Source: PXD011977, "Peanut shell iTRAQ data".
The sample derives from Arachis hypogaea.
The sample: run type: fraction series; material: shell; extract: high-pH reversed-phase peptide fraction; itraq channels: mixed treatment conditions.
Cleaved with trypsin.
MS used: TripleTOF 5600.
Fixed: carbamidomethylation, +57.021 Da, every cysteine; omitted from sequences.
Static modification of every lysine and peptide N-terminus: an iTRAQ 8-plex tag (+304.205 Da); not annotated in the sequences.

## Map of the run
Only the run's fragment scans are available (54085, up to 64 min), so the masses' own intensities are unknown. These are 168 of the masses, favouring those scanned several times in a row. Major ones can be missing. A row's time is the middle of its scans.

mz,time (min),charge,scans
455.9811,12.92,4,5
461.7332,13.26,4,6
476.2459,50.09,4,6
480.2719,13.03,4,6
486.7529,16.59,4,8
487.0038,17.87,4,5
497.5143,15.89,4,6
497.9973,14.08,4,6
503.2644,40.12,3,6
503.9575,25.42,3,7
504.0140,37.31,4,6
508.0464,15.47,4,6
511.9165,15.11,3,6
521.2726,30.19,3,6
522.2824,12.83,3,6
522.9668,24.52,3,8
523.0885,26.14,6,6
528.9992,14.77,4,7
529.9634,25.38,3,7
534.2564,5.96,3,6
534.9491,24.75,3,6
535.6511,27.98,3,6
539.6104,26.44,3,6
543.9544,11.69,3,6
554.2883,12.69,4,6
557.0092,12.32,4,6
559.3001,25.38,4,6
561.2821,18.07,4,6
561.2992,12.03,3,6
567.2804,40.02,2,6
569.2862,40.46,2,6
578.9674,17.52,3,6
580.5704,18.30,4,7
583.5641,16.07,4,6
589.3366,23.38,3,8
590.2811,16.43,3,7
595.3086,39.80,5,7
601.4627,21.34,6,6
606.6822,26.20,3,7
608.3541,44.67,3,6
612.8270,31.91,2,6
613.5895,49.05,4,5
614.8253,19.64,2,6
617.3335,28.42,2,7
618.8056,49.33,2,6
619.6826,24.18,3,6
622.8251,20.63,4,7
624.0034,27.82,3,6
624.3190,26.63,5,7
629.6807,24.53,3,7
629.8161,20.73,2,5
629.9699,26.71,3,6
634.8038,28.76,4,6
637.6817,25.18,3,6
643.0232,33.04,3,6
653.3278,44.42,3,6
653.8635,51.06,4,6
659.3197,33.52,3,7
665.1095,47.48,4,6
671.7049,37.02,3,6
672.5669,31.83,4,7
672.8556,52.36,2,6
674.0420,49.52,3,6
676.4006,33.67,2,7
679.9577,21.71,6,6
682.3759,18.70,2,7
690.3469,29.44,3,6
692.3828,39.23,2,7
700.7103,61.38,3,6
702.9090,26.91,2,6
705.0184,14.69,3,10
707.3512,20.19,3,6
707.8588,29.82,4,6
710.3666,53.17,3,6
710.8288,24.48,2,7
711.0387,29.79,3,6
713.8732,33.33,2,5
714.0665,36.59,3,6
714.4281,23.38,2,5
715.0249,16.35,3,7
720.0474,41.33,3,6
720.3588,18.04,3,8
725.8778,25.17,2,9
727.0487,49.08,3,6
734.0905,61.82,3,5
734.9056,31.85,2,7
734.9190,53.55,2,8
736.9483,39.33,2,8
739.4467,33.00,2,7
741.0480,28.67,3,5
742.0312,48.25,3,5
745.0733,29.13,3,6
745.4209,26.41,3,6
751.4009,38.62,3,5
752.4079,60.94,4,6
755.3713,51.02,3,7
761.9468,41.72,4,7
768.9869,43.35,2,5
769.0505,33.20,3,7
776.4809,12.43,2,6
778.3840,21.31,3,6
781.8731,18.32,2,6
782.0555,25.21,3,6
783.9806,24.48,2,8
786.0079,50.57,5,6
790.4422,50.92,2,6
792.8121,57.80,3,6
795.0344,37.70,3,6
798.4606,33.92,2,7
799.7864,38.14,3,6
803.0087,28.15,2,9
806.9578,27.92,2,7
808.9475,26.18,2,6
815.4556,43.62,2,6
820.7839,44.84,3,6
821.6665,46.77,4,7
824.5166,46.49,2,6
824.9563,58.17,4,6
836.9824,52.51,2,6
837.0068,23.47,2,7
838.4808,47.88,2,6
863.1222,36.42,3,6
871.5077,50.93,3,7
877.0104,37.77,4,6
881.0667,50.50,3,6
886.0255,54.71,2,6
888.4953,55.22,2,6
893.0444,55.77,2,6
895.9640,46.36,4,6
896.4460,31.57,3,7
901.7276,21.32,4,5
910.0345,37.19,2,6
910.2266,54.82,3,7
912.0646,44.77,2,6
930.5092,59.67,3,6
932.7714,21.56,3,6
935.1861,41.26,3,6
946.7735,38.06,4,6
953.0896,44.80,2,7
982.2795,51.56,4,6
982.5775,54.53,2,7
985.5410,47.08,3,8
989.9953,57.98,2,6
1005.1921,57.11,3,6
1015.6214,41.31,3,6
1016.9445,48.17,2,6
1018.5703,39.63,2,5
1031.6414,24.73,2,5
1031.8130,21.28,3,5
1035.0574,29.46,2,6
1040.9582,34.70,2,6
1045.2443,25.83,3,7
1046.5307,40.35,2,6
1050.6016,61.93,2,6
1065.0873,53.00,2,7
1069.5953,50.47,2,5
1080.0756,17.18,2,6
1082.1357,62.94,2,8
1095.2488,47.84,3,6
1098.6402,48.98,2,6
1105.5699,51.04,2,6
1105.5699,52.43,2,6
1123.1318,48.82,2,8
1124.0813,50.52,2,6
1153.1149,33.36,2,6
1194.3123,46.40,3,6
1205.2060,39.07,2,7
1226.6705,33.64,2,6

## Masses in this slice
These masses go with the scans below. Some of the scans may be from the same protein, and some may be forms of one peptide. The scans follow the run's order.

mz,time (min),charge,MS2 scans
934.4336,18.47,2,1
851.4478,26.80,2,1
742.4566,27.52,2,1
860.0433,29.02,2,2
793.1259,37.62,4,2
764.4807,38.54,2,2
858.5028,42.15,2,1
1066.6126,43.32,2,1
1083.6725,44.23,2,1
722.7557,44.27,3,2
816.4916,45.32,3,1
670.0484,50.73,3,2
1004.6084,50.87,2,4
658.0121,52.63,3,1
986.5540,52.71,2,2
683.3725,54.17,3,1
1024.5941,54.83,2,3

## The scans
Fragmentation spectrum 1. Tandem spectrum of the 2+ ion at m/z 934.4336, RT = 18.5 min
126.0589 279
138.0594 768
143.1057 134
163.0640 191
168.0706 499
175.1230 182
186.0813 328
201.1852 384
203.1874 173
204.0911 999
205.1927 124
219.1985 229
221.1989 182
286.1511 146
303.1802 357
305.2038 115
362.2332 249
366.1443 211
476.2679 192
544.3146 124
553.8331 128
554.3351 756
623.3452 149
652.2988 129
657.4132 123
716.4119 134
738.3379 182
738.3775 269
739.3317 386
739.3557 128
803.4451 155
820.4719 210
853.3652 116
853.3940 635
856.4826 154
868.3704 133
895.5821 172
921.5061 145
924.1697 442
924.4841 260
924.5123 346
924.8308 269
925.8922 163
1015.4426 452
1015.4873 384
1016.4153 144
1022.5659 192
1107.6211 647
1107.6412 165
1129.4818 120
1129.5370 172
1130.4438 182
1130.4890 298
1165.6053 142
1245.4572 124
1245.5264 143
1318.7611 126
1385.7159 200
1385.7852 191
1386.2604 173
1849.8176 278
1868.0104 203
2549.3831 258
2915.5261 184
Likeliest peptide: GNFDDFESGYEQR (99%)
Protein: ABC transporter domain-containing protein (Ahy_B01g054655, A0A445AU38)
What each peak is:
126.0589 279 ?
138.0594 768 ?
143.1057 134 ?
163.0640 191 ?
168.0706 499 ?
175.1230 182 ?
186.0813 328 ?
201.1852 384 ?
203.1874 173 ?
204.0911 999 ?
205.1927 124 ?
219.1985 229 ?
221.1989 182 ?
286.1511 146 y(2)-NH3
303.1802 357 y(2)
305.2038 115 ?
362.2332 249 b(1)
366.1443 211 ?
476.2679 192 b(2)
544.3146 124 ?
553.8331 128 ?
554.3351 756 ?
623.3452 149 b(3)
652.2988 129 y(5)
657.4132 123 ?
716.4119 134 ?
738.3379 182 ?
738.3775 269 b(4)
739.3317 386 y(6)
739.3557 128 ?
803.4451 155 ?
820.4719 210 ?
853.3652 116 ?
853.3940 635 b(5)
856.4826 154 ?
868.3704 133 y(7)
895.5821 172 ?
921.5061 145 ?
924.1697 442 ?
924.4841 260 ?
924.5123 346 ?
924.8308 269 ?
925.8922 163 precursor-NH3++
1015.4426 452 y(8)
1015.4873 384 ?
1016.4153 144 ?
1022.5659 192 ?
1107.6211 647 ?
1107.6412 165 ?
1129.4818 120 ?
1129.5370 172 ?
1130.4438 182 ?
1130.4890 298 y(9)
1165.6053 142 ?
1245.4572 124 ?
1245.5264 143 y(10)
1318.7611 126 ?
1385.7159 200 ?
1385.7852 191 ?
1386.2604 173 ?
1849.8176 278 ?
1868.0104 203 ?
2549.3831 258 ?
2915.5261 184 ?

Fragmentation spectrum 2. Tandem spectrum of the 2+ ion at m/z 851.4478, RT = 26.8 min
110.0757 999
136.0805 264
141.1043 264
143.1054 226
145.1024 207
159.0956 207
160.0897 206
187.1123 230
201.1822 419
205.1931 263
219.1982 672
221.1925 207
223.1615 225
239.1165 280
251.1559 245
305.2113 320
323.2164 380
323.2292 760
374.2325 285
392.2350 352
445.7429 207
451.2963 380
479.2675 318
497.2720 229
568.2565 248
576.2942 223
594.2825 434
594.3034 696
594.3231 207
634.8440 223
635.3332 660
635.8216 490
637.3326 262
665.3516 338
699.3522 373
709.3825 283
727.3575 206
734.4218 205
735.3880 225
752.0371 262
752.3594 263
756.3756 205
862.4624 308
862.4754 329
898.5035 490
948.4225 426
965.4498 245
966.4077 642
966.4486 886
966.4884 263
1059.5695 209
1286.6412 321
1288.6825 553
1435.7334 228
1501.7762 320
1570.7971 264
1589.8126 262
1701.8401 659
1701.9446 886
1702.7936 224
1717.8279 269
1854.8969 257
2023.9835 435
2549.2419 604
Likeliest peptide: unassigned

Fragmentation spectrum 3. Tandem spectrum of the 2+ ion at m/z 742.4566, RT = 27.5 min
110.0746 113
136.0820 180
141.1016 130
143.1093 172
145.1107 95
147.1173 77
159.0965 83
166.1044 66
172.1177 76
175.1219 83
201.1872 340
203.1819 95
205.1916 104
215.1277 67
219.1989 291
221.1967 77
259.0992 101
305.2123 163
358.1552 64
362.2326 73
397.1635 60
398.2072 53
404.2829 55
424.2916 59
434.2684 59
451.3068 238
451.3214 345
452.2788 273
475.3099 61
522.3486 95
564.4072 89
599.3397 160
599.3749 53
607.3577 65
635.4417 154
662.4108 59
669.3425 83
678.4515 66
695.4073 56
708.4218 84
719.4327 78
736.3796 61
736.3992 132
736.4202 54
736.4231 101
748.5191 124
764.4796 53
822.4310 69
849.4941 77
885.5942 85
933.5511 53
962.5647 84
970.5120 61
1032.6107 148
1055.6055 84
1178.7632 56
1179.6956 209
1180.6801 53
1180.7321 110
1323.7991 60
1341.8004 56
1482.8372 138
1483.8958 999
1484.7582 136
Likeliest peptide: FFHILAK (80%)
Protein: Bet v I/Major latex protein domain-containing protein (Ahy_B07g088131, A0A444YDT4), if the peptide is right
What each peak is:
110.0746 113 ?
136.0820 180 ?
141.1016 130 ?
143.1093 172 ?
145.1107 95 ?
147.1173 77 ?
159.0965 83 ?
166.1044 66 ?
172.1177 76 ?
175.1219 83 ?
201.1872 340 ?
203.1819 95 ?
205.1916 104 ?
215.1277 67 ?
219.1989 291 ?
221.1967 77 ?
259.0992 101 ?
305.2123 163 whole tag
358.1552 64 ?
362.2326 73 ?
397.1635 60 ?
398.2072 53 ?
404.2829 55 ?
424.2916 59 a(1)
434.2684 59 ?
451.3068 238 ?
451.3214 345 y(1)
452.2788 273 b(1)
475.3099 61 ?
522.3486 95 y(2)
564.4072 89 ?
599.3397 160 b(2)
599.3749 53 ?
607.3577 65 ?
635.4417 154 y(3)
662.4108 59 ?
669.3425 83 ?
678.4515 66 ?
695.4073 56 ?
708.4218 84 a(3)
719.4327 78 ?
736.3796 61 ?
736.3992 132 b(3)
736.4202 54 ?
736.4231 101 ?
748.5191 124 y(4)
764.4796 53 ?
822.4310 69 ?
849.4941 77 b(4)
885.5942 85 y(5)
933.5511 53 ?
962.5647 84 b(5)
970.5120 61 ?
1032.6107 148 ?
1055.6055 84 ?
1178.7632 56 ?
1179.6956 209 ?
1180.6801 53 ?
1180.7321 110 ?
1323.7991 60 ?
1341.8004 56 ?
1482.8372 138 ?
1483.8958 999 ?
1484.7582 136 ?

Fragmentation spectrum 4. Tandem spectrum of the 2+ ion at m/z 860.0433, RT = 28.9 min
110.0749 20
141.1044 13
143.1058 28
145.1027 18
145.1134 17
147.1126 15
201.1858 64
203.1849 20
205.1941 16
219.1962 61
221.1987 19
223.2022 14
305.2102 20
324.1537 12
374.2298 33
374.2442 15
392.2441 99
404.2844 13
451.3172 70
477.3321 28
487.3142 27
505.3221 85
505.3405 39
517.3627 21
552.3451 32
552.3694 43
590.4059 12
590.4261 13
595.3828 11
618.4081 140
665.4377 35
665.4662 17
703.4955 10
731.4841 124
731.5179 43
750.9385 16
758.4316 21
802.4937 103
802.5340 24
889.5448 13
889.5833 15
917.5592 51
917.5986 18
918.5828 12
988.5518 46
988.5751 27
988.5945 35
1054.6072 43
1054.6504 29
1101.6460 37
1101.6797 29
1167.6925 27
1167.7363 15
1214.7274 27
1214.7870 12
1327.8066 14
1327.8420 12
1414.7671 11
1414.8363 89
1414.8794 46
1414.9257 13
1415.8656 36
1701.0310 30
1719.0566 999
Likeliest peptide: SIILWHLTK (99%)
Protein: Uncharacterized protein (Ahy_B05g075272, A0A444Z0X7)
What each peak is:
110.0749 20 ?
141.1044 13 ?
143.1058 28 ?
145.1027 18 ?
145.1134 17 ?
147.1126 15 ?
201.1858 64 ?
203.1849 20 ?
205.1941 16 ?
219.1962 61 ?
221.1987 19 ?
223.2022 14 ?
305.2102 20 whole tag
324.1537 12 ?
374.2298 33 ?
374.2442 15 ?
392.2441 99 b(1)
404.2844 13 ?
451.3172 70 y(1)
477.3321 28 a(2)
487.3142 27 b(2)-H2O
505.3221 85 b(2)
505.3405 39 ?
517.3627 21 ?
552.3451 32 ?
552.3694 43 y(2)
590.4059 12 ?
590.4261 13 a(3)
595.3828 11 ?
618.4081 140 b(3)
665.4377 35 y(3)
665.4662 17 ?
703.4955 10 a(4)
731.4841 124 b(4)
731.5179 43 ?
750.9385 16 ?
758.4316 21 ?
802.4937 103 y(4)
802.5340 24 ?
889.5448 13 ?
889.5833 15 a(5)
917.5592 51 b(5)
917.5986 18 ?
918.5828 12 ?
988.5518 46 ?
988.5751 27 ?
988.5945 35 y(5)
1054.6072 43 ?
1054.6504 29 b(6)
1101.6460 37 ?
1101.6797 29 y(6)
1167.6925 27 ?
1167.7363 15 b(7)
1214.7274 27 ?
1214.7870 12 ?
1327.8066 14 ?
1327.8420 12 y(8)
1414.7671 11 ?
1414.8363 89 ?
1414.8794 46 ?
1414.9257 13 ?
1415.8656 36 ?
1701.0310 30 ?
1719.0566 999 ?

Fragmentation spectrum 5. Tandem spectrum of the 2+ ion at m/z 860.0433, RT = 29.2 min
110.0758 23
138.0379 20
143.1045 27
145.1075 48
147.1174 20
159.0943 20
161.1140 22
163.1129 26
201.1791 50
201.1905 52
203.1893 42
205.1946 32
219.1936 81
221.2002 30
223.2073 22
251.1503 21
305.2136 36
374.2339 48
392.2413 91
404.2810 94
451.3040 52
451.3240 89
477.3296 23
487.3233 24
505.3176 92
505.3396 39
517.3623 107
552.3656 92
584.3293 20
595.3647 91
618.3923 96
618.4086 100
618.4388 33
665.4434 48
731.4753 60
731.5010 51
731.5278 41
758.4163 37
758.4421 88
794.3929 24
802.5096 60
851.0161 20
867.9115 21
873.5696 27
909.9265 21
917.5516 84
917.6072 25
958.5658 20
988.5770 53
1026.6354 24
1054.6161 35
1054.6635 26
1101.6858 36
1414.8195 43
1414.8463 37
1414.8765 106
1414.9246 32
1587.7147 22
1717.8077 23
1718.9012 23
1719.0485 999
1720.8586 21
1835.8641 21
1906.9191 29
Same precursor as scan 4 and at about the same time. Shared peaks include that scan's b(3), b(4), y(1), y(2), y(3), y(4), y(5) and y(6).
Likeliest peptide: SIILWHLTK (99%)
Protein: Uncharacterized protein (Ahy_B05g075272, A0A444Z0X7)
What each peak is:
110.0758 23 ?
138.0379 20 ?
143.1045 27 ?
145.1075 48 ?
147.1174 20 ?
159.0943 20 Imm-W
161.1140 22 ?
163.1129 26 ?
201.1791 50 ?
201.1905 52 ?
203.1893 42 ?
205.1946 32 ?
219.1936 81 ?
221.2002 30 ?
223.2073 22 ?
251.1503 21 ?
305.2136 36 whole tag
374.2339 48 ?
392.2413 91 b(1)
404.2810 94 ?
451.3040 52 ?
451.3240 89 y(1)
477.3296 23 a(2)
487.3233 24 b(2)-H2O
505.3176 92 ?
505.3396 39 ?
517.3623 107 ?
552.3656 92 y(2)
584.3293 20 ?
595.3647 91 ?
618.3923 96 ?
618.4086 100 b(3)
618.4388 33 ?
665.4434 48 y(3)
731.4753 60 ?
731.5010 51 b(4)
731.5278 41 ?
758.4163 37 ?
758.4421 88 ?
794.3929 24 ?
802.5096 60 y(4)
851.0161 20 ?
867.9115 21 ?
873.5696 27 ?
909.9265 21 ?
917.5516 84 ?
917.6072 25 ?
958.5658 20 ?
988.5770 53 y(5)
1026.6354 24 a(6)
1054.6161 35 b(6)
1054.6635 26 ?
1101.6858 36 y(6)
1414.8195 43 ?
1414.8463 37 ?
1414.8765 106 ?
1414.9246 32 ?
1587.7147 22 ?
1717.8077 23 ?
1718.9012 23 ?
1719.0485 999 ?
1720.8586 21 ?
1835.8641 21 ?
1906.9191 29 ?

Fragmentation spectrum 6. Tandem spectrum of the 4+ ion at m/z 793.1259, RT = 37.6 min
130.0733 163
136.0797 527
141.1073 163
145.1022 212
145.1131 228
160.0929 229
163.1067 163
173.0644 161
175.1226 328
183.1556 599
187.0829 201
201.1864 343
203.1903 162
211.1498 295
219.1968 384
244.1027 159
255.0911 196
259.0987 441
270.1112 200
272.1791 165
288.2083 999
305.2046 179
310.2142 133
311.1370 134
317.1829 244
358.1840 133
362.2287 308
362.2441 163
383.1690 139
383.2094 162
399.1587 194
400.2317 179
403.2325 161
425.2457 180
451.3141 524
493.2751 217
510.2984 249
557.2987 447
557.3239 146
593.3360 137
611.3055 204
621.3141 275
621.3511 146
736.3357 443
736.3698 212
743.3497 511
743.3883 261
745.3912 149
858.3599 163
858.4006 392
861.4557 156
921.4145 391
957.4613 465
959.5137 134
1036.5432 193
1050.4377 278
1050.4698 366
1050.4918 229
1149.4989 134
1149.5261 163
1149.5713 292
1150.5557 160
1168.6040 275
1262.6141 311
Likeliest peptide: GMQDGQEVLFYEDGEPIVDGEPGDLR (90%)
Protein: DnaJ protein ERDJ3B (DS421_19g642710, A0A6B9V5S8)
What each peak is:
130.0733 163 ?
136.0797 527 ?
141.1073 163 ?
145.1022 212 ?
145.1131 228 ?
160.0929 229 ?
163.1067 163 ?
173.0644 161 ?
175.1226 328 y(1)
183.1556 599 ?
187.0829 201 ?
201.1864 343 ?
203.1903 162 ?
211.1498 295 ?
219.1968 384 ?
244.1027 159 ?
255.0911 196 ?
259.0987 441 ?
270.1112 200 internal PGD
272.1791 165 ?
288.2083 999 y(2)
305.2046 179 ?
310.2142 133 internal PIV
311.1370 134 ?
317.1829 244 ?
358.1840 133 ?
362.2287 308 b(1)
362.2441 163 ?
383.1690 139 ?
383.2094 162 ?
399.1587 194 ?
400.2317 179 ?
403.2325 161 y(3)
425.2457 180 ?
451.3141 524 ?
493.2751 217 b(2)
510.2984 249 ?
557.2987 447 y(5)
557.3239 146 ?
593.3360 137 a(3)
611.3055 204 internal PIVDGE
621.3141 275 ?
621.3511 146 ?
736.3357 443 ?
736.3698 212 b(4)
743.3497 511 ?
743.3883 261 ?
745.3912 149 ?
858.3599 163 ?
858.4006 392 y(8)
861.4557 156 ?
921.4145 391 ?
957.4613 465 y(9)
959.5137 134 ?
1036.5432 193 ?
1050.4377 278 ?
1050.4698 366 ?
1050.4918 229 b(7)
1149.4989 134 ?
1149.5261 163 ?
1149.5713 292 b(8)
1150.5557 160 y(11)-NH3
1168.6040 275 ?
1262.6141 311 b(9)

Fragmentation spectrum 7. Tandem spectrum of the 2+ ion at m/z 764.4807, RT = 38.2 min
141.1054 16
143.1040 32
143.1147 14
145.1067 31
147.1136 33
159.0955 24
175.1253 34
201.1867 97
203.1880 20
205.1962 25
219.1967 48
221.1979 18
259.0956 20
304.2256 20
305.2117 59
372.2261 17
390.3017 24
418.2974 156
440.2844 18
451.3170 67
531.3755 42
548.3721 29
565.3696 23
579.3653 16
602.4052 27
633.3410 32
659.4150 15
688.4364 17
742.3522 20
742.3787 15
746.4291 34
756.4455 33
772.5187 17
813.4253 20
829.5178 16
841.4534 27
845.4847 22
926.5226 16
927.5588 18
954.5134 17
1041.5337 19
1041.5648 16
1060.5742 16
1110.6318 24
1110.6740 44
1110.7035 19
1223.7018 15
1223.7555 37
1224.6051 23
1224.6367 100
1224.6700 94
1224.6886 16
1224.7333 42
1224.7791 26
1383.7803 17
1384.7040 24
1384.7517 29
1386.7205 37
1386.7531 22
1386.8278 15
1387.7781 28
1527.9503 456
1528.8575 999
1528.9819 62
Likeliest peptide: ILAGLGFTK (90%)
Protein: ABC transporter domain-containing protein (Ahy_B01g054655, A0A445AU38)
What each peak is:
141.1054 16 ?
143.1040 32 ?
143.1147 14 ?
145.1067 31 ?
147.1136 33 ?
159.0955 24 ?
175.1253 34 ?
201.1867 97 ?
203.1880 20 ?
205.1962 25 ?
219.1967 48 ?
221.1979 18 ?
259.0956 20 ?
304.2256 20 ?
305.2117 59 whole tag
372.2261 17 ?
390.3017 24 a(1)
418.2974 156 b(1)
440.2844 18 ?
451.3170 67 y(1)
531.3755 42 b(2)
548.3721 29 ?
565.3696 23 ?
579.3653 16 ?
602.4052 27 b(3)
633.3410 32 ?
659.4150 15 ?
688.4364 17 ?
742.3522 20 ?
742.3787 15 ?
746.4291 34 ?
756.4455 33 y(4)
772.5187 17 b(5)
813.4253 20 ?
829.5178 16 ?
841.4534 27 ?
845.4847 22 ?
926.5226 16 ?
927.5588 18 ?
954.5134 17 ?
1041.5337 19 ?
1041.5648 16 ?
1060.5742 16 ?
1110.6318 24 ?
1110.6740 44 y(8)
1110.7035 19 ?
1223.7018 15 ?
1223.7555 37 ?
1224.6051 23 ?
1224.6367 100 ?
1224.6700 94 ?
1224.6886 16 ?
1224.7333 42 ?
1224.7791 26 ?
1383.7803 17 ?
1384.7040 24 ?
1384.7517 29 ?
1386.7205 37 ?
1386.7531 22 ?
1386.8278 15 ?
1387.7781 28 ?
1527.9503 456 ?
1528.8575 999 ?
1528.9819 62 ?

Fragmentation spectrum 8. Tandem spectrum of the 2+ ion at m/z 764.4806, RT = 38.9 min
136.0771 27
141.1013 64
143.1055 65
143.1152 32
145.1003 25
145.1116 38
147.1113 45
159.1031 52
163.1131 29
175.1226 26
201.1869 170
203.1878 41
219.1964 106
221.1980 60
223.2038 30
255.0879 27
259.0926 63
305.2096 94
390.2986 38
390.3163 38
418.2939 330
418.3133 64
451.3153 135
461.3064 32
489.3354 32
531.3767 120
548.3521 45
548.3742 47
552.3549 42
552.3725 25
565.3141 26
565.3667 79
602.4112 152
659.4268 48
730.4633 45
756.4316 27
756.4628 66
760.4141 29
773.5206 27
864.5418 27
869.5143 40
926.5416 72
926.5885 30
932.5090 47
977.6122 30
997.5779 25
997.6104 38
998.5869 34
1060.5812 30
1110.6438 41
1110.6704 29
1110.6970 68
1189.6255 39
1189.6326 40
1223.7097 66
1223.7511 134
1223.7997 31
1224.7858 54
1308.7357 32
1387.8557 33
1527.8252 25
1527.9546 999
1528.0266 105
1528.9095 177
The same precursor as scan 7. The peaks in common include scan 7's b(1), b(2), b(3), y(1), y(4) and y(8).
Likeliest peptide: ILAGLGFTK (99%)
Protein: ABC transporter domain-containing protein (Ahy_B01g054655, A0A445AU38)
What each peak is:
136.0771 27 ?
141.1013 64 ?
143.1055 65 ?
143.1152 32 ?
145.1003 25 ?
145.1116 38 ?
147.1113 45 ?
159.1031 52 ?
163.1131 29 ?
175.1226 26 ?
201.1869 170 ?
203.1878 41 ?
219.1964 106 ?
221.1980 60 ?
223.2038 30 ?
255.0879 27 ?
259.0926 63 ?
305.2096 94 whole tag
390.2986 38 a(1)
390.3163 38 ?
418.2939 330 b(1)
418.3133 64 ?
451.3153 135 y(1)
461.3064 32 ?
489.3354 32 ?
531.3767 120 b(2)
548.3521 45 ?
548.3742 47 ?
552.3549 42 ?
552.3725 25 y(2)
565.3141 26 ?
565.3667 79 ?
602.4112 152 b(3)
659.4268 48 b(4)
730.4633 45 ?
756.4316 27 ?
756.4628 66 y(4)
760.4141 29 ?
773.5206 27 ?
864.5418 27 ?
869.5143 40 ?
926.5416 72 y(6)
926.5885 30 ?
932.5090 47 ?
977.6122 30 ?
997.5779 25 ?
997.6104 38 y(7)
998.5869 34 ?
1060.5812 30 ?
1110.6438 41 ?
1110.6704 29 y(8)
1110.6970 68 ?
1189.6255 39 ?
1189.6326 40 ?
1223.7097 66 ?
1223.7511 134 ?
1223.7997 31 ?
1224.7858 54 ?
1308.7357 32 ?
1387.8557 33 ?
1527.8252 25 ?
1527.9546 999 precursor
1528.0266 105 ?
1528.9095 177 ?

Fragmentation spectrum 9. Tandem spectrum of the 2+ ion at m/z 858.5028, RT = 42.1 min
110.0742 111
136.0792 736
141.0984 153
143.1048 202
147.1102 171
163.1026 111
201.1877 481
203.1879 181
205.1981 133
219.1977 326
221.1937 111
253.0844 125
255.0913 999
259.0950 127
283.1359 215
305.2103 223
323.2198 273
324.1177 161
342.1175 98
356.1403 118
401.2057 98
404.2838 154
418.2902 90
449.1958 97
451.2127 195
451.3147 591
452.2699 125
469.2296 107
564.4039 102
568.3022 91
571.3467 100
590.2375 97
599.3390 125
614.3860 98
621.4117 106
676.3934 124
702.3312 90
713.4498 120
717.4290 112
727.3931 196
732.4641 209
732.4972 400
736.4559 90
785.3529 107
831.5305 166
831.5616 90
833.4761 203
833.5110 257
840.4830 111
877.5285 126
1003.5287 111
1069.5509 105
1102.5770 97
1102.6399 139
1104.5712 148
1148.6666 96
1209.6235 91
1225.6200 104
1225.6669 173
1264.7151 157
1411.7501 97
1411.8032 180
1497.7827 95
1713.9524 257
Likeliest peptide: FFQLYVYK (90%)
Protein: (S)-2-hydroxy-acid oxidase (Ahy_B03g061888, A0A444ZSC4)
What each peak is:
110.0742 111 ?
136.0792 736 ?
141.0984 153 ?
143.1048 202 ?
147.1102 171 ?
163.1026 111 ?
201.1877 481 ?
203.1879 181 ?
205.1981 133 ?
219.1977 326 ?
221.1937 111 ?
253.0844 125 ?
255.0913 999 ?
259.0950 127 ?
283.1359 215 ?
305.2103 223 whole tag
323.2198 273 ?
324.1177 161 ?
342.1175 98 ?
356.1403 118 ?
401.2057 98 ?
404.2838 154 ?
418.2902 90 ?
449.1958 97 ?
451.2127 195 ?
451.3147 591 y(1)
452.2699 125 b(1)
469.2296 107 ?
564.4039 102 ?
568.3022 91 ?
571.3467 100 a(2)
590.2375 97 ?
599.3390 125 b(2)
614.3860 98 y(2)
621.4117 106 ?
676.3934 124 ?
702.3312 90 ?
713.4498 120 y(3)
717.4290 112 ?
727.3931 196 b(3)
732.4641 209 ?
732.4972 400 ?
736.4559 90 ?
785.3529 107 ?
831.5305 166 ?
831.5616 90 ?
833.4761 203 ?
833.5110 257 ?
840.4830 111 b(4)
877.5285 126 ?
1003.5287 111 b(5)
1069.5509 105 ?
1102.5770 97 ?
1102.6399 139 b(6)
1104.5712 148 ?
1148.6666 96 ?
1209.6235 91 ?
1225.6200 104 ?
1225.6669 173 ?
1264.7151 157 y(7)
1411.7501 97 ?
1411.8032 180 ?
1497.7827 95 ?
1713.9524 257 ?

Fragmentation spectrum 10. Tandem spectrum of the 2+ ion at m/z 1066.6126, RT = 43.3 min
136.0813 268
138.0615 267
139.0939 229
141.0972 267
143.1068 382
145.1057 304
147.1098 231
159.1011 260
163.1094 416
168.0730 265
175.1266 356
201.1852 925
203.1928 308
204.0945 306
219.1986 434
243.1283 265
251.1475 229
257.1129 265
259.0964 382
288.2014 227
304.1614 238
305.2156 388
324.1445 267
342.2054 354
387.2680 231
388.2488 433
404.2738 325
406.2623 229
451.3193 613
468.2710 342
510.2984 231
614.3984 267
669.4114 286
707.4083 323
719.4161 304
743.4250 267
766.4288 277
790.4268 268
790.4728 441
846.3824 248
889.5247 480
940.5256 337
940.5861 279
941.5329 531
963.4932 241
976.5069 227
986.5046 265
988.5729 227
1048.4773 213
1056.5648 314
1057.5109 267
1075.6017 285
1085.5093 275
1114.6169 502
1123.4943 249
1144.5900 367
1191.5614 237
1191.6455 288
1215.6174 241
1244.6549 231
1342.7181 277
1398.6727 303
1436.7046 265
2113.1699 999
Likeliest peptide: TALEAVVSANEELVQVR (90%)
Protein: a variant or close relative of ABC transporter domain-containing protein (Ahy_B01g054655, A0A445AU38)
What each peak is:
136.0813 268 ?
138.0615 267 ?
139.0939 229 ?
141.0972 267 ?
143.1068 382 ?
145.1057 304 ?
147.1098 231 ?
159.1011 260 ?
163.1094 416 ?
168.0730 265 ?
175.1266 356 ?
201.1852 925 ?
203.1928 308 ?
204.0945 306 ?
219.1986 434 ?
243.1283 265 ?
251.1475 229 ?
257.1129 265 ?
259.0964 382 ?
288.2014 227 ?
304.1614 238 ?
305.2156 388 ?
324.1445 267 ?
342.2054 354 ?
387.2680 231 ?
388.2488 433 ?
404.2738 325 ?
406.2623 229 b(1)
451.3193 613 ?
468.2710 342 ?
510.2984 231 ?
614.3984 267 y(5)
669.4114 286 ?
707.4083 323 ?
719.4161 304 b(4)
743.4250 267 ?
766.4288 277 ?
790.4268 268 ?
790.4728 441 b(5)
846.3824 248 ?
889.5247 480 b(6)
940.5256 337 ?
940.5861 279 ?
941.5329 531 ?
963.4932 241 ?
976.5069 227 ?
986.5046 265 ?
988.5729 227 ?
1048.4773 213 ?
1056.5648 314 ?
1057.5109 267 ?
1075.6017 285 ?
1085.5093 275 ?
1114.6169 502 ?
1123.4943 249 ?
1144.5900 367 y(10)
1191.5614 237 ?
1191.6455 288 ?
1215.6174 241 ?
1244.6549 231 ?
1342.7181 277 y(12)
1398.6727 303 ?
1436.7046 265 ?
2113.1699 999 ?

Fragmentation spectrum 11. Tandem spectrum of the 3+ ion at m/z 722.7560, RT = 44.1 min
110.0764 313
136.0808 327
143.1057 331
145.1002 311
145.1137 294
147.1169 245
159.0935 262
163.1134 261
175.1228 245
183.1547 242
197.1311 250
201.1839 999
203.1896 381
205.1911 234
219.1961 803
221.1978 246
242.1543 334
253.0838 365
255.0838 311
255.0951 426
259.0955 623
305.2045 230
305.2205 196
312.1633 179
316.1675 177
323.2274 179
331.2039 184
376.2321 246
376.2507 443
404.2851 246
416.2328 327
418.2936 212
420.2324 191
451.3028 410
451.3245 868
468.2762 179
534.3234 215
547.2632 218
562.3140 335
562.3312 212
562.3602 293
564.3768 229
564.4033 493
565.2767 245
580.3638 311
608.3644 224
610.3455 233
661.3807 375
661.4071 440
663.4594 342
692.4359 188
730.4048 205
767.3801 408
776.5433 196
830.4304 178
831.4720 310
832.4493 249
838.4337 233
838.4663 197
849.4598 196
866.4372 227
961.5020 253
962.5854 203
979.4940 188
Likeliest peptide: AWVSTLQATQLVLK (99%)
Protein: PH domain-containing protein (Ahy_A07g031422, A0A445C3S4)
What each peak is:
110.0764 313 ?
136.0808 327 ?
143.1057 331 ?
145.1002 311 ?
145.1137 294 ?
147.1169 245 ?
159.0935 262 Imm-W
163.1134 261 ?
175.1228 245 ?
183.1547 242 ?
197.1311 250 ?
201.1839 999 ?
203.1896 381 ?
205.1911 234 ?
219.1961 803 ?
221.1978 246 ?
242.1543 334 ?
253.0838 365 ?
255.0838 311 ?
255.0951 426 ?
259.0955 623 ?
305.2045 230 ?
305.2205 196 ?
312.1633 179 ?
316.1675 177 ?
323.2274 179 ?
331.2039 184 ?
376.2321 246 ?
376.2507 443 b(1)
404.2851 246 ?
416.2328 327 ?
418.2936 212 ?
420.2324 191 ?
451.3028 410 ?
451.3245 868 y(1)
468.2762 179 ?
534.3234 215 ?
547.2632 218 ?
562.3140 335 ?
562.3312 212 b(2)
562.3602 293 ?
564.3768 229 ?
564.4033 493 y(2)
565.2767 245 ?
580.3638 311 ?
608.3644 224 ?
610.3455 233 ?
661.3807 375 ?
661.4071 440 b(3)
663.4594 342 y(3)
692.4359 188 ?
730.4048 205 b(4)-H2O
767.3801 408 ?
776.5433 196 y(4)
830.4304 178 ?
831.4720 310 b(5)-H2O
832.4493 249 ?
838.4337 233 ?
838.4663 197 ?
849.4598 196 ?
866.4372 227 ?
961.5020 253 ?
962.5854 203 ?
979.4940 188 ?

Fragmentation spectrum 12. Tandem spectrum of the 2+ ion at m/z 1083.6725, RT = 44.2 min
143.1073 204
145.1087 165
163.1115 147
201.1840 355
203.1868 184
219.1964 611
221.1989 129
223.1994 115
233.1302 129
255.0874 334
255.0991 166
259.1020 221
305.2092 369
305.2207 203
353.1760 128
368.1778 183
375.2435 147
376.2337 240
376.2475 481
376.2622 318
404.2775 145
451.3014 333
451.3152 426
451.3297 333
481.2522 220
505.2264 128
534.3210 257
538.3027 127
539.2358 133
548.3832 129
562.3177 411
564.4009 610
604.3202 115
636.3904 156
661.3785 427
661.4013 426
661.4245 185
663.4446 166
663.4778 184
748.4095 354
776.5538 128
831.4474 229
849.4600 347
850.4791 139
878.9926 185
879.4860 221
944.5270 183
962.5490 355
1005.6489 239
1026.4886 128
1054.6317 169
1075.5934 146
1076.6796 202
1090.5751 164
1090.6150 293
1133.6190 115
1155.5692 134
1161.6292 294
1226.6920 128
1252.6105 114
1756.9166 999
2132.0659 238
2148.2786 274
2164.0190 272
The same neutral mass as scan 11, in a different charge state and at about the same time. The peaks in common include that scan's b(1), b(2), b(3), y(1), y(2) and y(4).
Likeliest peptide: AWVSTLQATQLVLK (99%)
Protein: PH domain-containing protein (Ahy_A07g031422, A0A445C3S4)
What each peak is:
143.1073 204 ?
145.1087 165 ?
163.1115 147 ?
201.1840 355 ?
203.1868 184 ?
219.1964 611 ?
221.1989 129 ?
223.1994 115 ?
233.1302 129 ?
255.0874 334 ?
255.0991 166 ?
259.1020 221 ?
305.2092 369 whole tag
305.2207 203 ?
353.1760 128 ?
368.1778 183 ?
375.2435 147 ?
376.2337 240 ?
376.2475 481 b(1)
376.2622 318 ?
404.2775 145 ?
451.3014 333 ?
451.3152 426 y(1)
451.3297 333 ?
481.2522 220 ?
505.2264 128 ?
534.3210 257 a(2)
538.3027 127 ?
539.2358 133 ?
548.3832 129 ?
562.3177 411 b(2)
564.4009 610 y(2)
604.3202 115 ?
636.3904 156 ?
661.3785 427 ?
661.4013 426 b(3)
661.4245 185 ?
663.4446 166 ?
663.4778 184 y(3)
748.4095 354 ?
776.5538 128 y(4)
831.4474 229 b(5)-H2O
849.4600 347 b(5)
850.4791 139 ?
878.9926 185 ?
879.4860 221 ?
944.5270 183 b(6)-H2O
962.5490 355 b(6)
1005.6489 239 y(6)
1026.4886 128 ?
1054.6317 169 ?
1075.5934 146 ?
1076.6796 202 y(7)
1090.5751 164 ?
1090.6150 293 b(7)
1133.6190 115 ?
1155.5692 134 ?
1161.6292 294 b(8)
1226.6920 128 ?
1252.6105 114 ?
1756.9166 999 ?
2132.0659 238 ?
2148.2786 274 ?
2164.0190 272 ?

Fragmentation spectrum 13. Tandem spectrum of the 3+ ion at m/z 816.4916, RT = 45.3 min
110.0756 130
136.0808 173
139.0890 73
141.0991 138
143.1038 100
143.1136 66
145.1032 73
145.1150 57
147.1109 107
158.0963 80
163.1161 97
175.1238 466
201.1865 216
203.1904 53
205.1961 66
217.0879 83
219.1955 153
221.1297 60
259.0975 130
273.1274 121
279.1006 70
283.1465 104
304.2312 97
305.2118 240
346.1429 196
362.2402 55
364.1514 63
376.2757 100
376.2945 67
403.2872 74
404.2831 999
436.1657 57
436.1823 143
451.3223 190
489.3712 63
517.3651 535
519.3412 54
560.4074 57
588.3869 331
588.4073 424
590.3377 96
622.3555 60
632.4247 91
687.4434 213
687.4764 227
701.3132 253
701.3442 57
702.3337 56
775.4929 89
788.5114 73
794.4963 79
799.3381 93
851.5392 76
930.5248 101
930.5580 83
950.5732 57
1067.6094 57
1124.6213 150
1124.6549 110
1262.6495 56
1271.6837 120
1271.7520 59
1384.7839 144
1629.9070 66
Likeliest peptide: GVEVGLAHGFLLVGPFVK (90%)
Protein: Photosystem I reaction center subunit XI, chloroplastic (Ahy_A04g018035, A0A445DCS8)
What each peak is:
110.0756 130 ?
136.0808 173 ?
139.0890 73 ?
141.0991 138 ?
143.1038 100 ?
143.1136 66 ?
145.1032 73 ?
145.1150 57 ?
147.1109 107 ?
158.0963 80 ?
163.1161 97 ?
175.1238 466 ?
201.1865 216 ?
203.1904 53 ?
205.1961 66 ?
217.0879 83 ?
219.1955 153 ?
221.1297 60 ?
259.0975 130 ?
273.1274 121 ?
279.1006 70 ?
283.1465 104 ?
304.2312 97 ?
305.2118 240 whole tag
346.1429 196 ?
362.2402 55 b(1)
364.1514 63 ?
376.2757 100 ?
376.2945 67 ?
403.2872 74 ?
404.2831 999 ?
436.1657 57 ?
436.1823 143 ?
451.3223 190 y(1)
489.3712 63 ?
517.3651 535 ?
519.3412 54 ?
560.4074 57 ?
588.3869 331 ?
588.4073 424 ?
590.3377 96 b(3)
622.3555 60 ?
632.4247 91 ?
687.4434 213 ?
687.4764 227 ?
701.3132 253 ?
701.3442 57 ?
702.3337 56 ?
775.4929 89 ?
788.5114 73 ?
794.4963 79 y(4)
799.3381 93 ?
851.5392 76 y(5)
930.5248 101 ?
930.5580 83 b(7)
950.5732 57 ?
1067.6094 57 b(8)
1124.6213 150 b(9)
1124.6549 110 ?
1262.6495 56 ?
1271.6837 120 b(10)
1271.7520 59 ?
1384.7839 144 b(11)
1629.9070 66 ?

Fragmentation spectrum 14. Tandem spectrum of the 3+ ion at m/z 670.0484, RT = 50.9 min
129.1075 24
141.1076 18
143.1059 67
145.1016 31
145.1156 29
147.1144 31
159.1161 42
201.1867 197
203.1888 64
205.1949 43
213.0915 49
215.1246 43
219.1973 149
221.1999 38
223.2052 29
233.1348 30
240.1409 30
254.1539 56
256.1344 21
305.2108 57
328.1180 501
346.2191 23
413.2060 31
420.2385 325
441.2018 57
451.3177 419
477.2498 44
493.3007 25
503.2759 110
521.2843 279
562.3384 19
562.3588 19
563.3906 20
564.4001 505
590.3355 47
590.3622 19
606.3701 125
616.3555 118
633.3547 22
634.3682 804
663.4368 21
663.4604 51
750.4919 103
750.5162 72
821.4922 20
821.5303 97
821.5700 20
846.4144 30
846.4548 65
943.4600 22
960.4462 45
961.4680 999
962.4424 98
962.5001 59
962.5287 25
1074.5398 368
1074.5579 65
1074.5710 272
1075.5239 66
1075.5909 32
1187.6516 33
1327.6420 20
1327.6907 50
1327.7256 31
Likeliest peptide: DTLPDDLLASVLK (99%)
Protein: acetyl-CoA C-acyltransferase (Ahy_A02g007440, A0A445EC89)
What each peak is:
129.1075 24 ?
141.1076 18 ?
143.1059 67 ?
145.1016 31 ?
145.1156 29 ?
147.1144 31 ?
159.1161 42 ?
201.1867 197 ?
203.1888 64 ?
205.1949 43 ?
213.0915 49 ?
215.1246 43 ?
219.1973 149 ?
221.1999 38 ?
223.2052 29 ?
233.1348 30 ?
240.1409 30 ?
254.1539 56 ?
256.1344 21 ?
305.2108 57 whole tag
328.1180 501 ?
346.2191 23 ?
413.2060 31 ?
420.2385 325 b(1)
441.2018 57 ?
451.3177 419 y(1)
477.2498 44 ?
493.3007 25 a(2)
503.2759 110 b(2)-H2O
521.2843 279 b(2)
562.3384 19 ?
562.3588 19 ?
563.3906 20 ?
564.4001 505 y(2)
590.3355 47 ?
590.3622 19 ?
606.3701 125 a(3)
616.3555 118 b(3)-H2O
633.3547 22 ?
634.3682 804 b(3)
663.4368 21 ?
663.4604 51 y(3)
750.4919 103 y(4)
750.5162 72 ?
821.4922 20 ?
821.5303 97 y(5)
821.5700 20 ?
846.4144 30 ?
846.4548 65 b(5)
943.4600 22 b(6)-H2O
960.4462 45 ?
961.4680 999 b(6)
962.4424 98 ?
962.5001 59 ?
962.5287 25 ?
1074.5398 368 ?
1074.5579 65 b(7)
1074.5710 272 ?
1075.5239 66 ?
1075.5909 32 ?
1187.6516 33 b(8)
1327.6420 20 ?
1327.6907 50 b(10)-H2O
1327.7256 31 ?

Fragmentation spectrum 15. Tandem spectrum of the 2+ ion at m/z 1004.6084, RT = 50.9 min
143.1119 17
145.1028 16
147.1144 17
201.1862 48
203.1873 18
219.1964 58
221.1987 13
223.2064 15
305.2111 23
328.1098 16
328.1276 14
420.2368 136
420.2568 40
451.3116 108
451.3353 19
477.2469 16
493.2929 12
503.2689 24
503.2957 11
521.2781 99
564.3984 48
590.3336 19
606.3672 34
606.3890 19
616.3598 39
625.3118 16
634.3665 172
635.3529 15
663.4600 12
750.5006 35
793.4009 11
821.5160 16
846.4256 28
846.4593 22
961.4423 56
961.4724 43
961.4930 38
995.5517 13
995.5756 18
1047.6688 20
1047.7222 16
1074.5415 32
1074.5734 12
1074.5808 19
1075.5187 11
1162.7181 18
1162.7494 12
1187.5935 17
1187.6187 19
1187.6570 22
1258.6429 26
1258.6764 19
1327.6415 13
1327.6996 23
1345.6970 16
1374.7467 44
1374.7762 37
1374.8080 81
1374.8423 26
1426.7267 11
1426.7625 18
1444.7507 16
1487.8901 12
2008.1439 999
Same neutral mass as scan 14, in a different charge state and at about the same time. Shared peaks include scan 14's b(5), b(6), b(7), b(8), y(1), y(2), y(3) and y(4).
Likeliest peptide: DTLPDDLLASVLK (99%)
Protein: acetyl-CoA C-acyltransferase (Ahy_A02g007440, A0A445EC89)
What each peak is:
143.1119 17 ?
145.1028 16 ?
147.1144 17 ?
201.1862 48 ?
203.1873 18 ?
219.1964 58 ?
221.1987 13 ?
223.2064 15 ?
305.2111 23 whole tag
328.1098 16 internal PDD
328.1276 14 ?
420.2368 136 b(1)
420.2568 40 ?
451.3116 108 y(1)
451.3353 19 ?
477.2469 16 ?
493.2929 12 a(2)
503.2689 24 b(2)-H2O
503.2957 11 ?
521.2781 99 b(2)
564.3984 48 y(2)
590.3336 19 ?
606.3672 34 a(3)
606.3890 19 ?
616.3598 39 b(3)-H2O
625.3118 16 internal PDDLLA
634.3665 172 b(3)
635.3529 15 ?
663.4600 12 y(3)
750.5006 35 y(4)
793.4009 11 ?
821.5160 16 ?
846.4256 28 ?
846.4593 22 b(5)
961.4423 56 ?
961.4724 43 b(6)
961.4930 38 ?
995.5517 13 ?
995.5756 18 precursor-H2O++
1047.6688 20 ?
1047.7222 16 y(7)
1074.5415 32 ?
1074.5734 12 b(7)
1074.5808 19 ?
1075.5187 11 ?
1162.7181 18 ?
1162.7494 12 y(8)
1187.5935 17 ?
1187.6187 19 ?
1187.6570 22 b(8)
1258.6429 26 ?
1258.6764 19 b(9)
1327.6415 13 ?
1327.6996 23 b(10)-H2O
1345.6970 16 b(10)
1374.7467 44 ?
1374.7762 37 ?
1374.8080 81 y(10)
1374.8423 26 ?
1426.7267 11 ?
1426.7625 18 b(11)-H2O
1444.7507 16 b(11)
1487.8901 12 y(11)
2008.1439 999 ?

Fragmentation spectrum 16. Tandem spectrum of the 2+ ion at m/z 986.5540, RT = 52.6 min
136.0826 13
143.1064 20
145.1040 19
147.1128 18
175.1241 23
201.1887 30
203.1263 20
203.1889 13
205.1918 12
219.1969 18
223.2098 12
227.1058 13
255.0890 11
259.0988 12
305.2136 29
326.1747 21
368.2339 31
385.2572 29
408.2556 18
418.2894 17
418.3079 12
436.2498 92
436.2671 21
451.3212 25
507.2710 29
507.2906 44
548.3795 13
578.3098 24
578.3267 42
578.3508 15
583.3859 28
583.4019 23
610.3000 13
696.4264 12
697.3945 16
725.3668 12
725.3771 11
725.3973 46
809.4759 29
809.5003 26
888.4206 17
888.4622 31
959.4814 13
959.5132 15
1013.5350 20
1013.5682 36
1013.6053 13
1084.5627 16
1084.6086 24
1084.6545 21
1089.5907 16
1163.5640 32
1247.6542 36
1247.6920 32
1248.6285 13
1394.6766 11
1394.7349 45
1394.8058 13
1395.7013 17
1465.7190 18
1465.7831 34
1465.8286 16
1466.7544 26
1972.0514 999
Likeliest peptide: MAAFYAGFPEVVPLR (99%)
Protein: acetyl-CoA C-acyltransferase (Ahy_A02g007440, A0A445EC89)
What each peak is:
136.0826 13 ?
143.1064 20 ?
145.1040 19 ?
147.1128 18 ?
175.1241 23 ?
201.1887 30 ?
203.1263 20 ?
203.1889 13 ?
205.1918 12 ?
219.1969 18 ?
223.2098 12 ?
227.1058 13 ?
255.0890 11 ?
259.0988 12 ?
305.2136 29 whole tag
326.1747 21 ?
368.2339 31 y(3)-NH3
385.2572 29 y(3)
408.2556 18 a(1)
418.2894 17 ?
418.3079 12 ?
436.2498 92 b(1)
436.2671 21 ?
451.3212 25 ?
507.2710 29 ?
507.2906 44 b(2)
548.3795 13 ?
578.3098 24 ?
578.3267 42 b(3)
578.3508 15 ?
583.3859 28 y(5)
583.4019 23 ?
610.3000 13 ?
696.4264 12 ?
697.3945 16 a(4)
725.3668 12 ?
725.3771 11 ?
725.3973 46 b(4)
809.4759 29 y(7)
809.5003 26 ?
888.4206 17 ?
888.4622 31 b(5)
959.4814 13 b(6)
959.5132 15 ?
1013.5350 20 ?
1013.5682 36 y(9)
1013.6053 13 ?
1084.5627 16 ?
1084.6086 24 y(10)
1084.6545 21 ?
1089.5907 16 ?
1163.5640 32 b(8)
1247.6542 36 ?
1247.6920 32 y(11)
1248.6285 13 ?
1394.6766 11 ?
1394.7349 45 y(12)
1394.8058 13 ?
1395.7013 17 ?
1465.7190 18 ?
1465.7831 34 y(13)
1465.8286 16 ?
1466.7544 26 ?
1972.0514 999 precursor

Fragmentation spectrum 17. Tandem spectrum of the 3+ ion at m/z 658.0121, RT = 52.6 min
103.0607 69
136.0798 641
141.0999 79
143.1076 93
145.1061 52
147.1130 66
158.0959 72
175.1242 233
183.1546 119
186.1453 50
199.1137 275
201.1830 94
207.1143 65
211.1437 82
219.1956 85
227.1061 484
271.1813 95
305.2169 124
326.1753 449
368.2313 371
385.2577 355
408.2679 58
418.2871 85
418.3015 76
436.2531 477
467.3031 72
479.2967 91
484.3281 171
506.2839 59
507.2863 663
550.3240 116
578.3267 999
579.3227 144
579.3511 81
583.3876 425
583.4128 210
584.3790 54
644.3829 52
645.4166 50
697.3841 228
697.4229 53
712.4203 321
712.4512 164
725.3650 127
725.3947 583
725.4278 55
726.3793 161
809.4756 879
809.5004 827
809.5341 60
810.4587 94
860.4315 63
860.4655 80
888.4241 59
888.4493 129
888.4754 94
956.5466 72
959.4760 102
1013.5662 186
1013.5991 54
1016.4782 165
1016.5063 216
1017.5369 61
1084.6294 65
The same neutral mass as scan 16, at another charge and at about the same time. Recurring here: scan 16's b(4), b(5), b(6), y(3), y(5), y(7), y(9) and y(10).
Likeliest peptide: MAAFYAGFPEVVPLR (99%)
Protein: acetyl-CoA C-acyltransferase (Ahy_A02g007440, A0A445EC89)
What each peak is:
103.0607 69 ?
136.0798 641 ?
141.0999 79 ?
143.1076 93 ?
145.1061 52 ?
147.1130 66 ?
158.0959 72 ?
175.1242 233 ?
183.1546 119 ?
186.1453 50 ?
199.1137 275 ?
201.1830 94 ?
207.1143 65 ?
211.1437 82 internal PL
219.1956 85 ?
227.1061 484 ?
271.1813 95 y(2)-NH3
305.2169 124 ?
326.1753 449 ?
368.2313 371 y(3)-NH3
385.2577 355 y(3)
408.2679 58 ?
418.2871 85 ?
418.3015 76 ?
436.2531 477 b(1)
467.3031 72 y(4)-NH3
479.2967 91 a(2)
484.3281 171 y(4)
506.2839 59 ?
507.2863 663 b(2)
550.3240 116 a(3)
578.3267 999 b(3)
579.3227 144 ?
579.3511 81 ?
583.3876 425 y(5)
583.4128 210 ?
584.3790 54 ?
644.3829 52 ?
645.4166 50 ?
697.3841 228 ?
697.4229 53 ?
712.4203 321 y(6)
712.4512 164 ?
725.3650 127 ?
725.3947 583 b(4)
725.4278 55 ?
726.3793 161 ?
809.4756 879 y(7)
809.5004 827 ?
809.5341 60 ?
810.4587 94 ?
860.4315 63 ?
860.4655 80 ?
888.4241 59 ?
888.4493 129 b(5)
888.4754 94 ?
956.5466 72 y(8)
959.4760 102 b(6)
1013.5662 186 y(9)
1013.5991 54 ?
1016.4782 165 ?
1016.5063 216 b(7)
1017.5369 61 ?
1084.6294 65 y(10)

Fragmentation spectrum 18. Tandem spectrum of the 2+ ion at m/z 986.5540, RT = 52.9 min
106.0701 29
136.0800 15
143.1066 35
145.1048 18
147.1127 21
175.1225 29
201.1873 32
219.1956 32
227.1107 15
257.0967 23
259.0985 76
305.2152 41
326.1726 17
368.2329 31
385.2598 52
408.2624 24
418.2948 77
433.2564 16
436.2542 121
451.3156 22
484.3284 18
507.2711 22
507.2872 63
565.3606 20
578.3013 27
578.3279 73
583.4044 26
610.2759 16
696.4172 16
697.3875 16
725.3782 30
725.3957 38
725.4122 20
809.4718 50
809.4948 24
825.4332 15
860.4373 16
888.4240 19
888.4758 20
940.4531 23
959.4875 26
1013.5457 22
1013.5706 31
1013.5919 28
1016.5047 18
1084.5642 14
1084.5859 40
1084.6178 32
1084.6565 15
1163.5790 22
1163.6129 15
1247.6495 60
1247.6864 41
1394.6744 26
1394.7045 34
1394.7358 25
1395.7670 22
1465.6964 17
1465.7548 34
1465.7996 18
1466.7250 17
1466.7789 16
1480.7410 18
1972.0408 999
Same precursor as scan 16 and at about the same time. Shared peaks include scan 16's b(8), y(3), y(7), y(9), y(10), y(11), y(12) and y(13).
Likeliest peptide: MAAFYAGFPEVVPLR (99%)
Protein: acetyl-CoA C-acyltransferase (Ahy_A02g007440, A0A445EC89)
What each peak is:
106.0701 29 ?
136.0800 15 ?
143.1066 35 ?
145.1048 18 ?
147.1127 21 ?
175.1225 29 ?
201.1873 32 ?
219.1956 32 ?
227.1107 15 ?
257.0967 23 ?
259.0985 76 ?
305.2152 41 whole tag
326.1726 17 internal PEV
368.2329 31 y(3)-NH3
385.2598 52 y(3)
408.2624 24 a(1)
418.2948 77 ?
433.2564 16 ?
436.2542 121 b(1)
451.3156 22 ?
484.3284 18 y(4)
507.2711 22 ?
507.2872 63 b(2)
565.3606 20 ?
578.3013 27 ?
578.3279 73 b(3)
583.4044 26 ?
610.2759 16 ?
696.4172 16 ?
697.3875 16 ?
725.3782 30 ?
725.3957 38 b(4)
725.4122 20 ?
809.4718 50 ?
809.4948 24 y(7)
825.4332 15 ?
860.4373 16 ?
888.4240 19 ?
888.4758 20 b(5)
940.4531 23 ?
959.4875 26 b(6)
1013.5457 22 ?
1013.5706 31 y(9)
1013.5919 28 ?
1016.5047 18 b(7)
1084.5642 14 ?
1084.5859 40 ?
1084.6178 32 y(10)
1084.6565 15 ?
1163.5790 22 b(8)
1163.6129 15 ?
1247.6495 60 ?
1247.6864 41 y(11)
1394.6744 26 ?
1394.7045 34 ?
1394.7358 25 y(12)
1395.7670 22 ?
1465.6964 17 ?
1465.7548 34 ?
1465.7996 18 y(13)
1466.7250 17 ?
1466.7789 16 ?
1480.7410 18 ?
1972.0408 999 ?

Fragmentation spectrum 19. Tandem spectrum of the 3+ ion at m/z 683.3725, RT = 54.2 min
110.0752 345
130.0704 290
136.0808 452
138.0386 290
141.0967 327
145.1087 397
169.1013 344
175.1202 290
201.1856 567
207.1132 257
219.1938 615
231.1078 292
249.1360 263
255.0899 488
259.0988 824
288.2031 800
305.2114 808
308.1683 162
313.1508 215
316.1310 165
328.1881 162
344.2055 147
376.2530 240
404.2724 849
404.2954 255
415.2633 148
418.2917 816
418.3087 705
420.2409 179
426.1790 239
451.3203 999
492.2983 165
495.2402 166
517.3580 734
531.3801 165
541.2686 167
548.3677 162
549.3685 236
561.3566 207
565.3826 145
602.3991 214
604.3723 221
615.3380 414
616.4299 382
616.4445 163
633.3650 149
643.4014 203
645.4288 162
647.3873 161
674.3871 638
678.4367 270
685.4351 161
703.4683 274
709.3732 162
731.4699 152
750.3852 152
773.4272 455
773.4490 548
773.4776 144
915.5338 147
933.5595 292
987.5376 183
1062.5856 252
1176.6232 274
Likeliest peptide: VLVSTEENVVASLDLR (99%)
Protein: ER membrane protein complex subunit 1 (Ahy_A10g048168, A0A445B4I2)
What each peak is:
110.0752 345 ?
130.0704 290 ?
136.0808 452 ?
138.0386 290 ?
141.0967 327 ?
145.1087 397 ?
169.1013 344 ?
175.1202 290 y(1)
201.1856 567 ?
207.1132 257 ?
219.1938 615 ?
231.1078 292 ?
249.1360 263 ?
255.0899 488 ?
259.0988 824 ?
288.2031 800 y(2)
305.2114 808 whole tag
308.1683 162 ?
313.1508 215 ?
316.1310 165 ?
328.1881 162 ?
344.2055 147 ?
376.2530 240 ?
404.2724 849 ?
404.2954 255 ?
415.2633 148 ?
418.2917 816 ?
418.3087 705 ?
420.2409 179 ?
426.1790 239 ?
451.3203 999 ?
492.2983 165 ?
495.2402 166 ?
517.3580 734 b(2)
531.3801 165 ?
541.2686 167 ?
548.3677 162 ?
549.3685 236 ?
561.3566 207 ?
565.3826 145 ?
602.3991 214 ?
604.3723 221 ?
615.3380 414 ?
616.4299 382 b(3)
616.4445 163 ?
633.3650 149 ?
643.4014 203 ?
645.4288 162 ?
647.3873 161 ?
674.3871 638 y(6)
678.4367 270 ?
685.4351 161 ?
703.4683 274 b(4)
709.3732 162 ?
731.4699 152 ?
750.3852 152 ?
773.4272 455 ?
773.4490 548 y(7)
773.4776 144 ?
915.5338 147 b(6)-H2O
933.5595 292 b(6)
987.5376 183 ?
1062.5856 252 b(7)
1176.6232 274 b(8)

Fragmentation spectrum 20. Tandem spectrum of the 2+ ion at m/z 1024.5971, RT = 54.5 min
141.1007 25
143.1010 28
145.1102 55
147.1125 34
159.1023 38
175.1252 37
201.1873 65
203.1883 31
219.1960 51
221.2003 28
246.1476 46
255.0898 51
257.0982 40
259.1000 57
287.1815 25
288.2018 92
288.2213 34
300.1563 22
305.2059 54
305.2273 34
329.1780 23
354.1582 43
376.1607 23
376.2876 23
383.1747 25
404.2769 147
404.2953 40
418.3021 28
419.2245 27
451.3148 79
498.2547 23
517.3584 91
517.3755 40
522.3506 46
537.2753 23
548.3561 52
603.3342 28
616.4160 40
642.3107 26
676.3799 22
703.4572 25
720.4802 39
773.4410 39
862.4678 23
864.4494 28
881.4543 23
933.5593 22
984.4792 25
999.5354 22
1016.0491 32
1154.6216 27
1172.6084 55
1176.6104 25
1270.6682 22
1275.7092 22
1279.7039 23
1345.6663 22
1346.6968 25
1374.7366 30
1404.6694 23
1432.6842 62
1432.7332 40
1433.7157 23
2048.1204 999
The same neutral mass as scan 19, in a different charge state and at about the same time. Recurring here: scan 19's b(2), b(3), b(4), b(6), b(8), y(2) and y(7).
Likeliest peptide: VLVSTEENVVASLDLR (99%)
Protein: ER membrane protein complex subunit 1 (Ahy_A10g048168, A0A445B4I2)
What each peak is:
141.1007 25 ?
143.1010 28 ?
145.1102 55 ?
147.1125 34 ?
159.1023 38 ?
175.1252 37 ?
201.1873 65 ?
203.1883 31 ?
219.1960 51 ?
221.2003 28 ?
246.1476 46 ?
255.0898 51 ?
257.0982 40 ?
259.1000 57 ?
287.1815 25 ?
288.2018 92 y(2)
288.2213 34 ?
300.1563 22 ?
305.2059 54 ?
305.2273 34 ?
329.1780 23 ?
354.1582 43 ?
376.1607 23 ?
376.2876 23 a(1)
383.1747 25 ?
404.2769 147 b(1)
404.2953 40 ?
418.3021 28 ?
419.2245 27 ?
451.3148 79 ?
498.2547 23 ?
517.3584 91 b(2)
517.3755 40 ?
522.3506 46 ?
537.2753 23 ?
548.3561 52 ?
603.3342 28 y(5)
616.4160 40 b(3)
642.3107 26 ?
676.3799 22 ?
703.4572 25 b(4)
720.4802 39 ?
773.4410 39 y(7)
862.4678 23 ?
864.4494 28 ?
881.4543 23 ?
933.5593 22 b(6)
984.4792 25 ?
999.5354 22 ?
1016.0491 32 precursor-NH3++
1154.6216 27 ?
1172.6084 55 ?
1176.6104 25 b(8)
1270.6682 22 ?
1275.7092 22 b(9)
1279.7039 23 ?
1345.6663 22 y(12)
1346.6968 25 ?
1374.7366 30 b(10)
1404.6694 23 ?
1432.6842 62 ?
1432.7332 40 y(13)
1433.7157 23 ?
2048.1204 999 precursor

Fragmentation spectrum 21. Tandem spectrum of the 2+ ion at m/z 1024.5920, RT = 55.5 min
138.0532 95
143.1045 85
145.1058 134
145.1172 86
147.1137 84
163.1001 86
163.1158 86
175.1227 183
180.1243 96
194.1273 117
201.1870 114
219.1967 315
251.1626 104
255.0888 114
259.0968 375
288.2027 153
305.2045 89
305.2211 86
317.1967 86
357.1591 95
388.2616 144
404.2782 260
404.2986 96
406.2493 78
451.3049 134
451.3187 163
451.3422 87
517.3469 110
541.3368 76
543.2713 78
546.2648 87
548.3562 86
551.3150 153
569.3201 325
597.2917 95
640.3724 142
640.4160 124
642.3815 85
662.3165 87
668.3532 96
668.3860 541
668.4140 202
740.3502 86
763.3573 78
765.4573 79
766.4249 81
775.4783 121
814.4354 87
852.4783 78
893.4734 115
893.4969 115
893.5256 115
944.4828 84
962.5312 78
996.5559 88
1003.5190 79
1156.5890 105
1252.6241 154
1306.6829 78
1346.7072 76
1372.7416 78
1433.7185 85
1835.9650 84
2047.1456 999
Likeliest peptide: VLVSTEENVVASLDLR (60%)
Protein: ER membrane protein complex subunit 1 (Ahy_A10g048168, A0A445B4I2), if the peptide is right
What each peak is:
138.0532 95 ?
143.1045 85 ?
145.1058 134 ?
145.1172 86 ?
147.1137 84 ?
163.1001 86 ?
163.1158 86 ?
175.1227 183 ?
180.1243 96 ?
194.1273 117 ?
201.1870 114 ?
219.1967 315 ?
251.1626 104 ?
255.0888 114 ?
259.0968 375 ?
288.2027 153 y(2)
305.2045 89 ?
305.2211 86 ?
317.1967 86 ?
357.1591 95 ?
388.2616 144 ?
404.2782 260 b(1)
404.2986 96 ?
406.2493 78 ?
451.3049 134 ?
451.3187 163 ?
451.3422 87 ?
517.3469 110 ?
541.3368 76 ?
543.2713 78 ?
546.2648 87 ?
548.3562 86 ?
551.3150 153 ?
569.3201 325 ?
597.2917 95 ?
640.3724 142 ?
640.4160 124 ?
642.3815 85 ?
662.3165 87 ?
668.3532 96 ?
668.3860 541 ?
668.4140 202 ?
740.3502 86 ?
763.3573 78 ?
765.4573 79 ?
766.4249 81 ?
775.4783 121 ?
814.4354 87 y(15)-NH3++
852.4783 78 ?
893.4734 115 ?
893.4969 115 ?
893.5256 115 ?
944.4828 84 ?
962.5312 78 ?
996.5559 88 ?
1003.5190 79 ?
1156.5890 105 ?
1252.6241 154 ?
1306.6829 78 ?
1346.7072 76 ?
1372.7416 78 ?
1433.7185 85 ?
1835.9650 84 ?
2047.1456 999 ?

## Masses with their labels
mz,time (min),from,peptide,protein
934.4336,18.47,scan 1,GNFDDFESGYEQR,ABC transporter domain-containing protein (A0A445AU38)
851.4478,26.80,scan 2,unlabelled,-
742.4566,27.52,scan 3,FFHILAK (uncertain),"Bet v I/Major latex protein domain-containing protein (A0A444YDT4), if the peptide is right"
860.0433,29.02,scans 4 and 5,SIILWHLTK,Uncharacterized protein (A0A444Z0X7)
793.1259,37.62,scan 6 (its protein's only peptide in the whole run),GMQDGQEVLFYEDGEPIVDGEPGDLR,DnaJ protein ERDJ3B (A0A6B9V5S8) (rests on one peptide)
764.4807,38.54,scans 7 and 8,ILAGLGFTK,ABC transporter domain-containing protein (A0A445AU38)
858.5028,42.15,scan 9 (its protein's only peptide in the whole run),FFQLYVYK,(S)-2-hydroxy-acid oxidase (A0A444ZSC4) (rests on one peptide)
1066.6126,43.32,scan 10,TALEAVVSANEELVQVR,a variant or close relative of ABC transporter domain-containing protein (A0A445AU38)
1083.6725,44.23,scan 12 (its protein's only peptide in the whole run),AWVSTLQATQLVLK,PH domain-containing protein (A0A445C3S4) (rests on one peptide)
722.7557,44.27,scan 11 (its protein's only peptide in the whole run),AWVSTLQATQLVLK,PH domain-containing protein (A0A445C3S4) (rests on one peptide)
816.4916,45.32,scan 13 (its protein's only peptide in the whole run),GVEVGLAHGFLLVGPFVK,"Photosystem I reaction center subunit XI, chloroplastic (A0A445DCS8) (rests on one peptide)"
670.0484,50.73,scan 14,DTLPDDLLASVLK,acetyl-CoA C-acyltransferase (A0A445EC89)
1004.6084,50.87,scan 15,DTLPDDLLASVLK,acetyl-CoA C-acyltransferase (A0A445EC89)
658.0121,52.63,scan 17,MAAFYAGFPEVVPLR,acetyl-CoA C-acyltransferase (A0A445EC89)
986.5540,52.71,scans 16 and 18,MAAFYAGFPEVVPLR,acetyl-CoA C-acyltransferase (A0A445EC89)
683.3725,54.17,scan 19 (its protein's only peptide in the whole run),VLVSTEENVVASLDLR,ER membrane protein complex subunit 1 (A0A445B4I2) (rests on one peptide)
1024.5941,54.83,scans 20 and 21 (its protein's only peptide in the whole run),VLVSTEENVVASLDLR,ER membrane protein complex subunit 1 (A0A445B4I2) (rests on one peptide)

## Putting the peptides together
- Scans 1, 7, 8 and 10: 3 peptides of ABC transporter domain-containing protein (Ahy_B01g054655, A0A445AU38) or of its close relatives.
- Scans 14, 15, 16, 17 and 18: 2 peptides of acetyl-CoA C-acyltransferase (Ahy_A02g007440, A0A445EC89). These scans cover residues 77-89 and 123-137 of its 443 residues.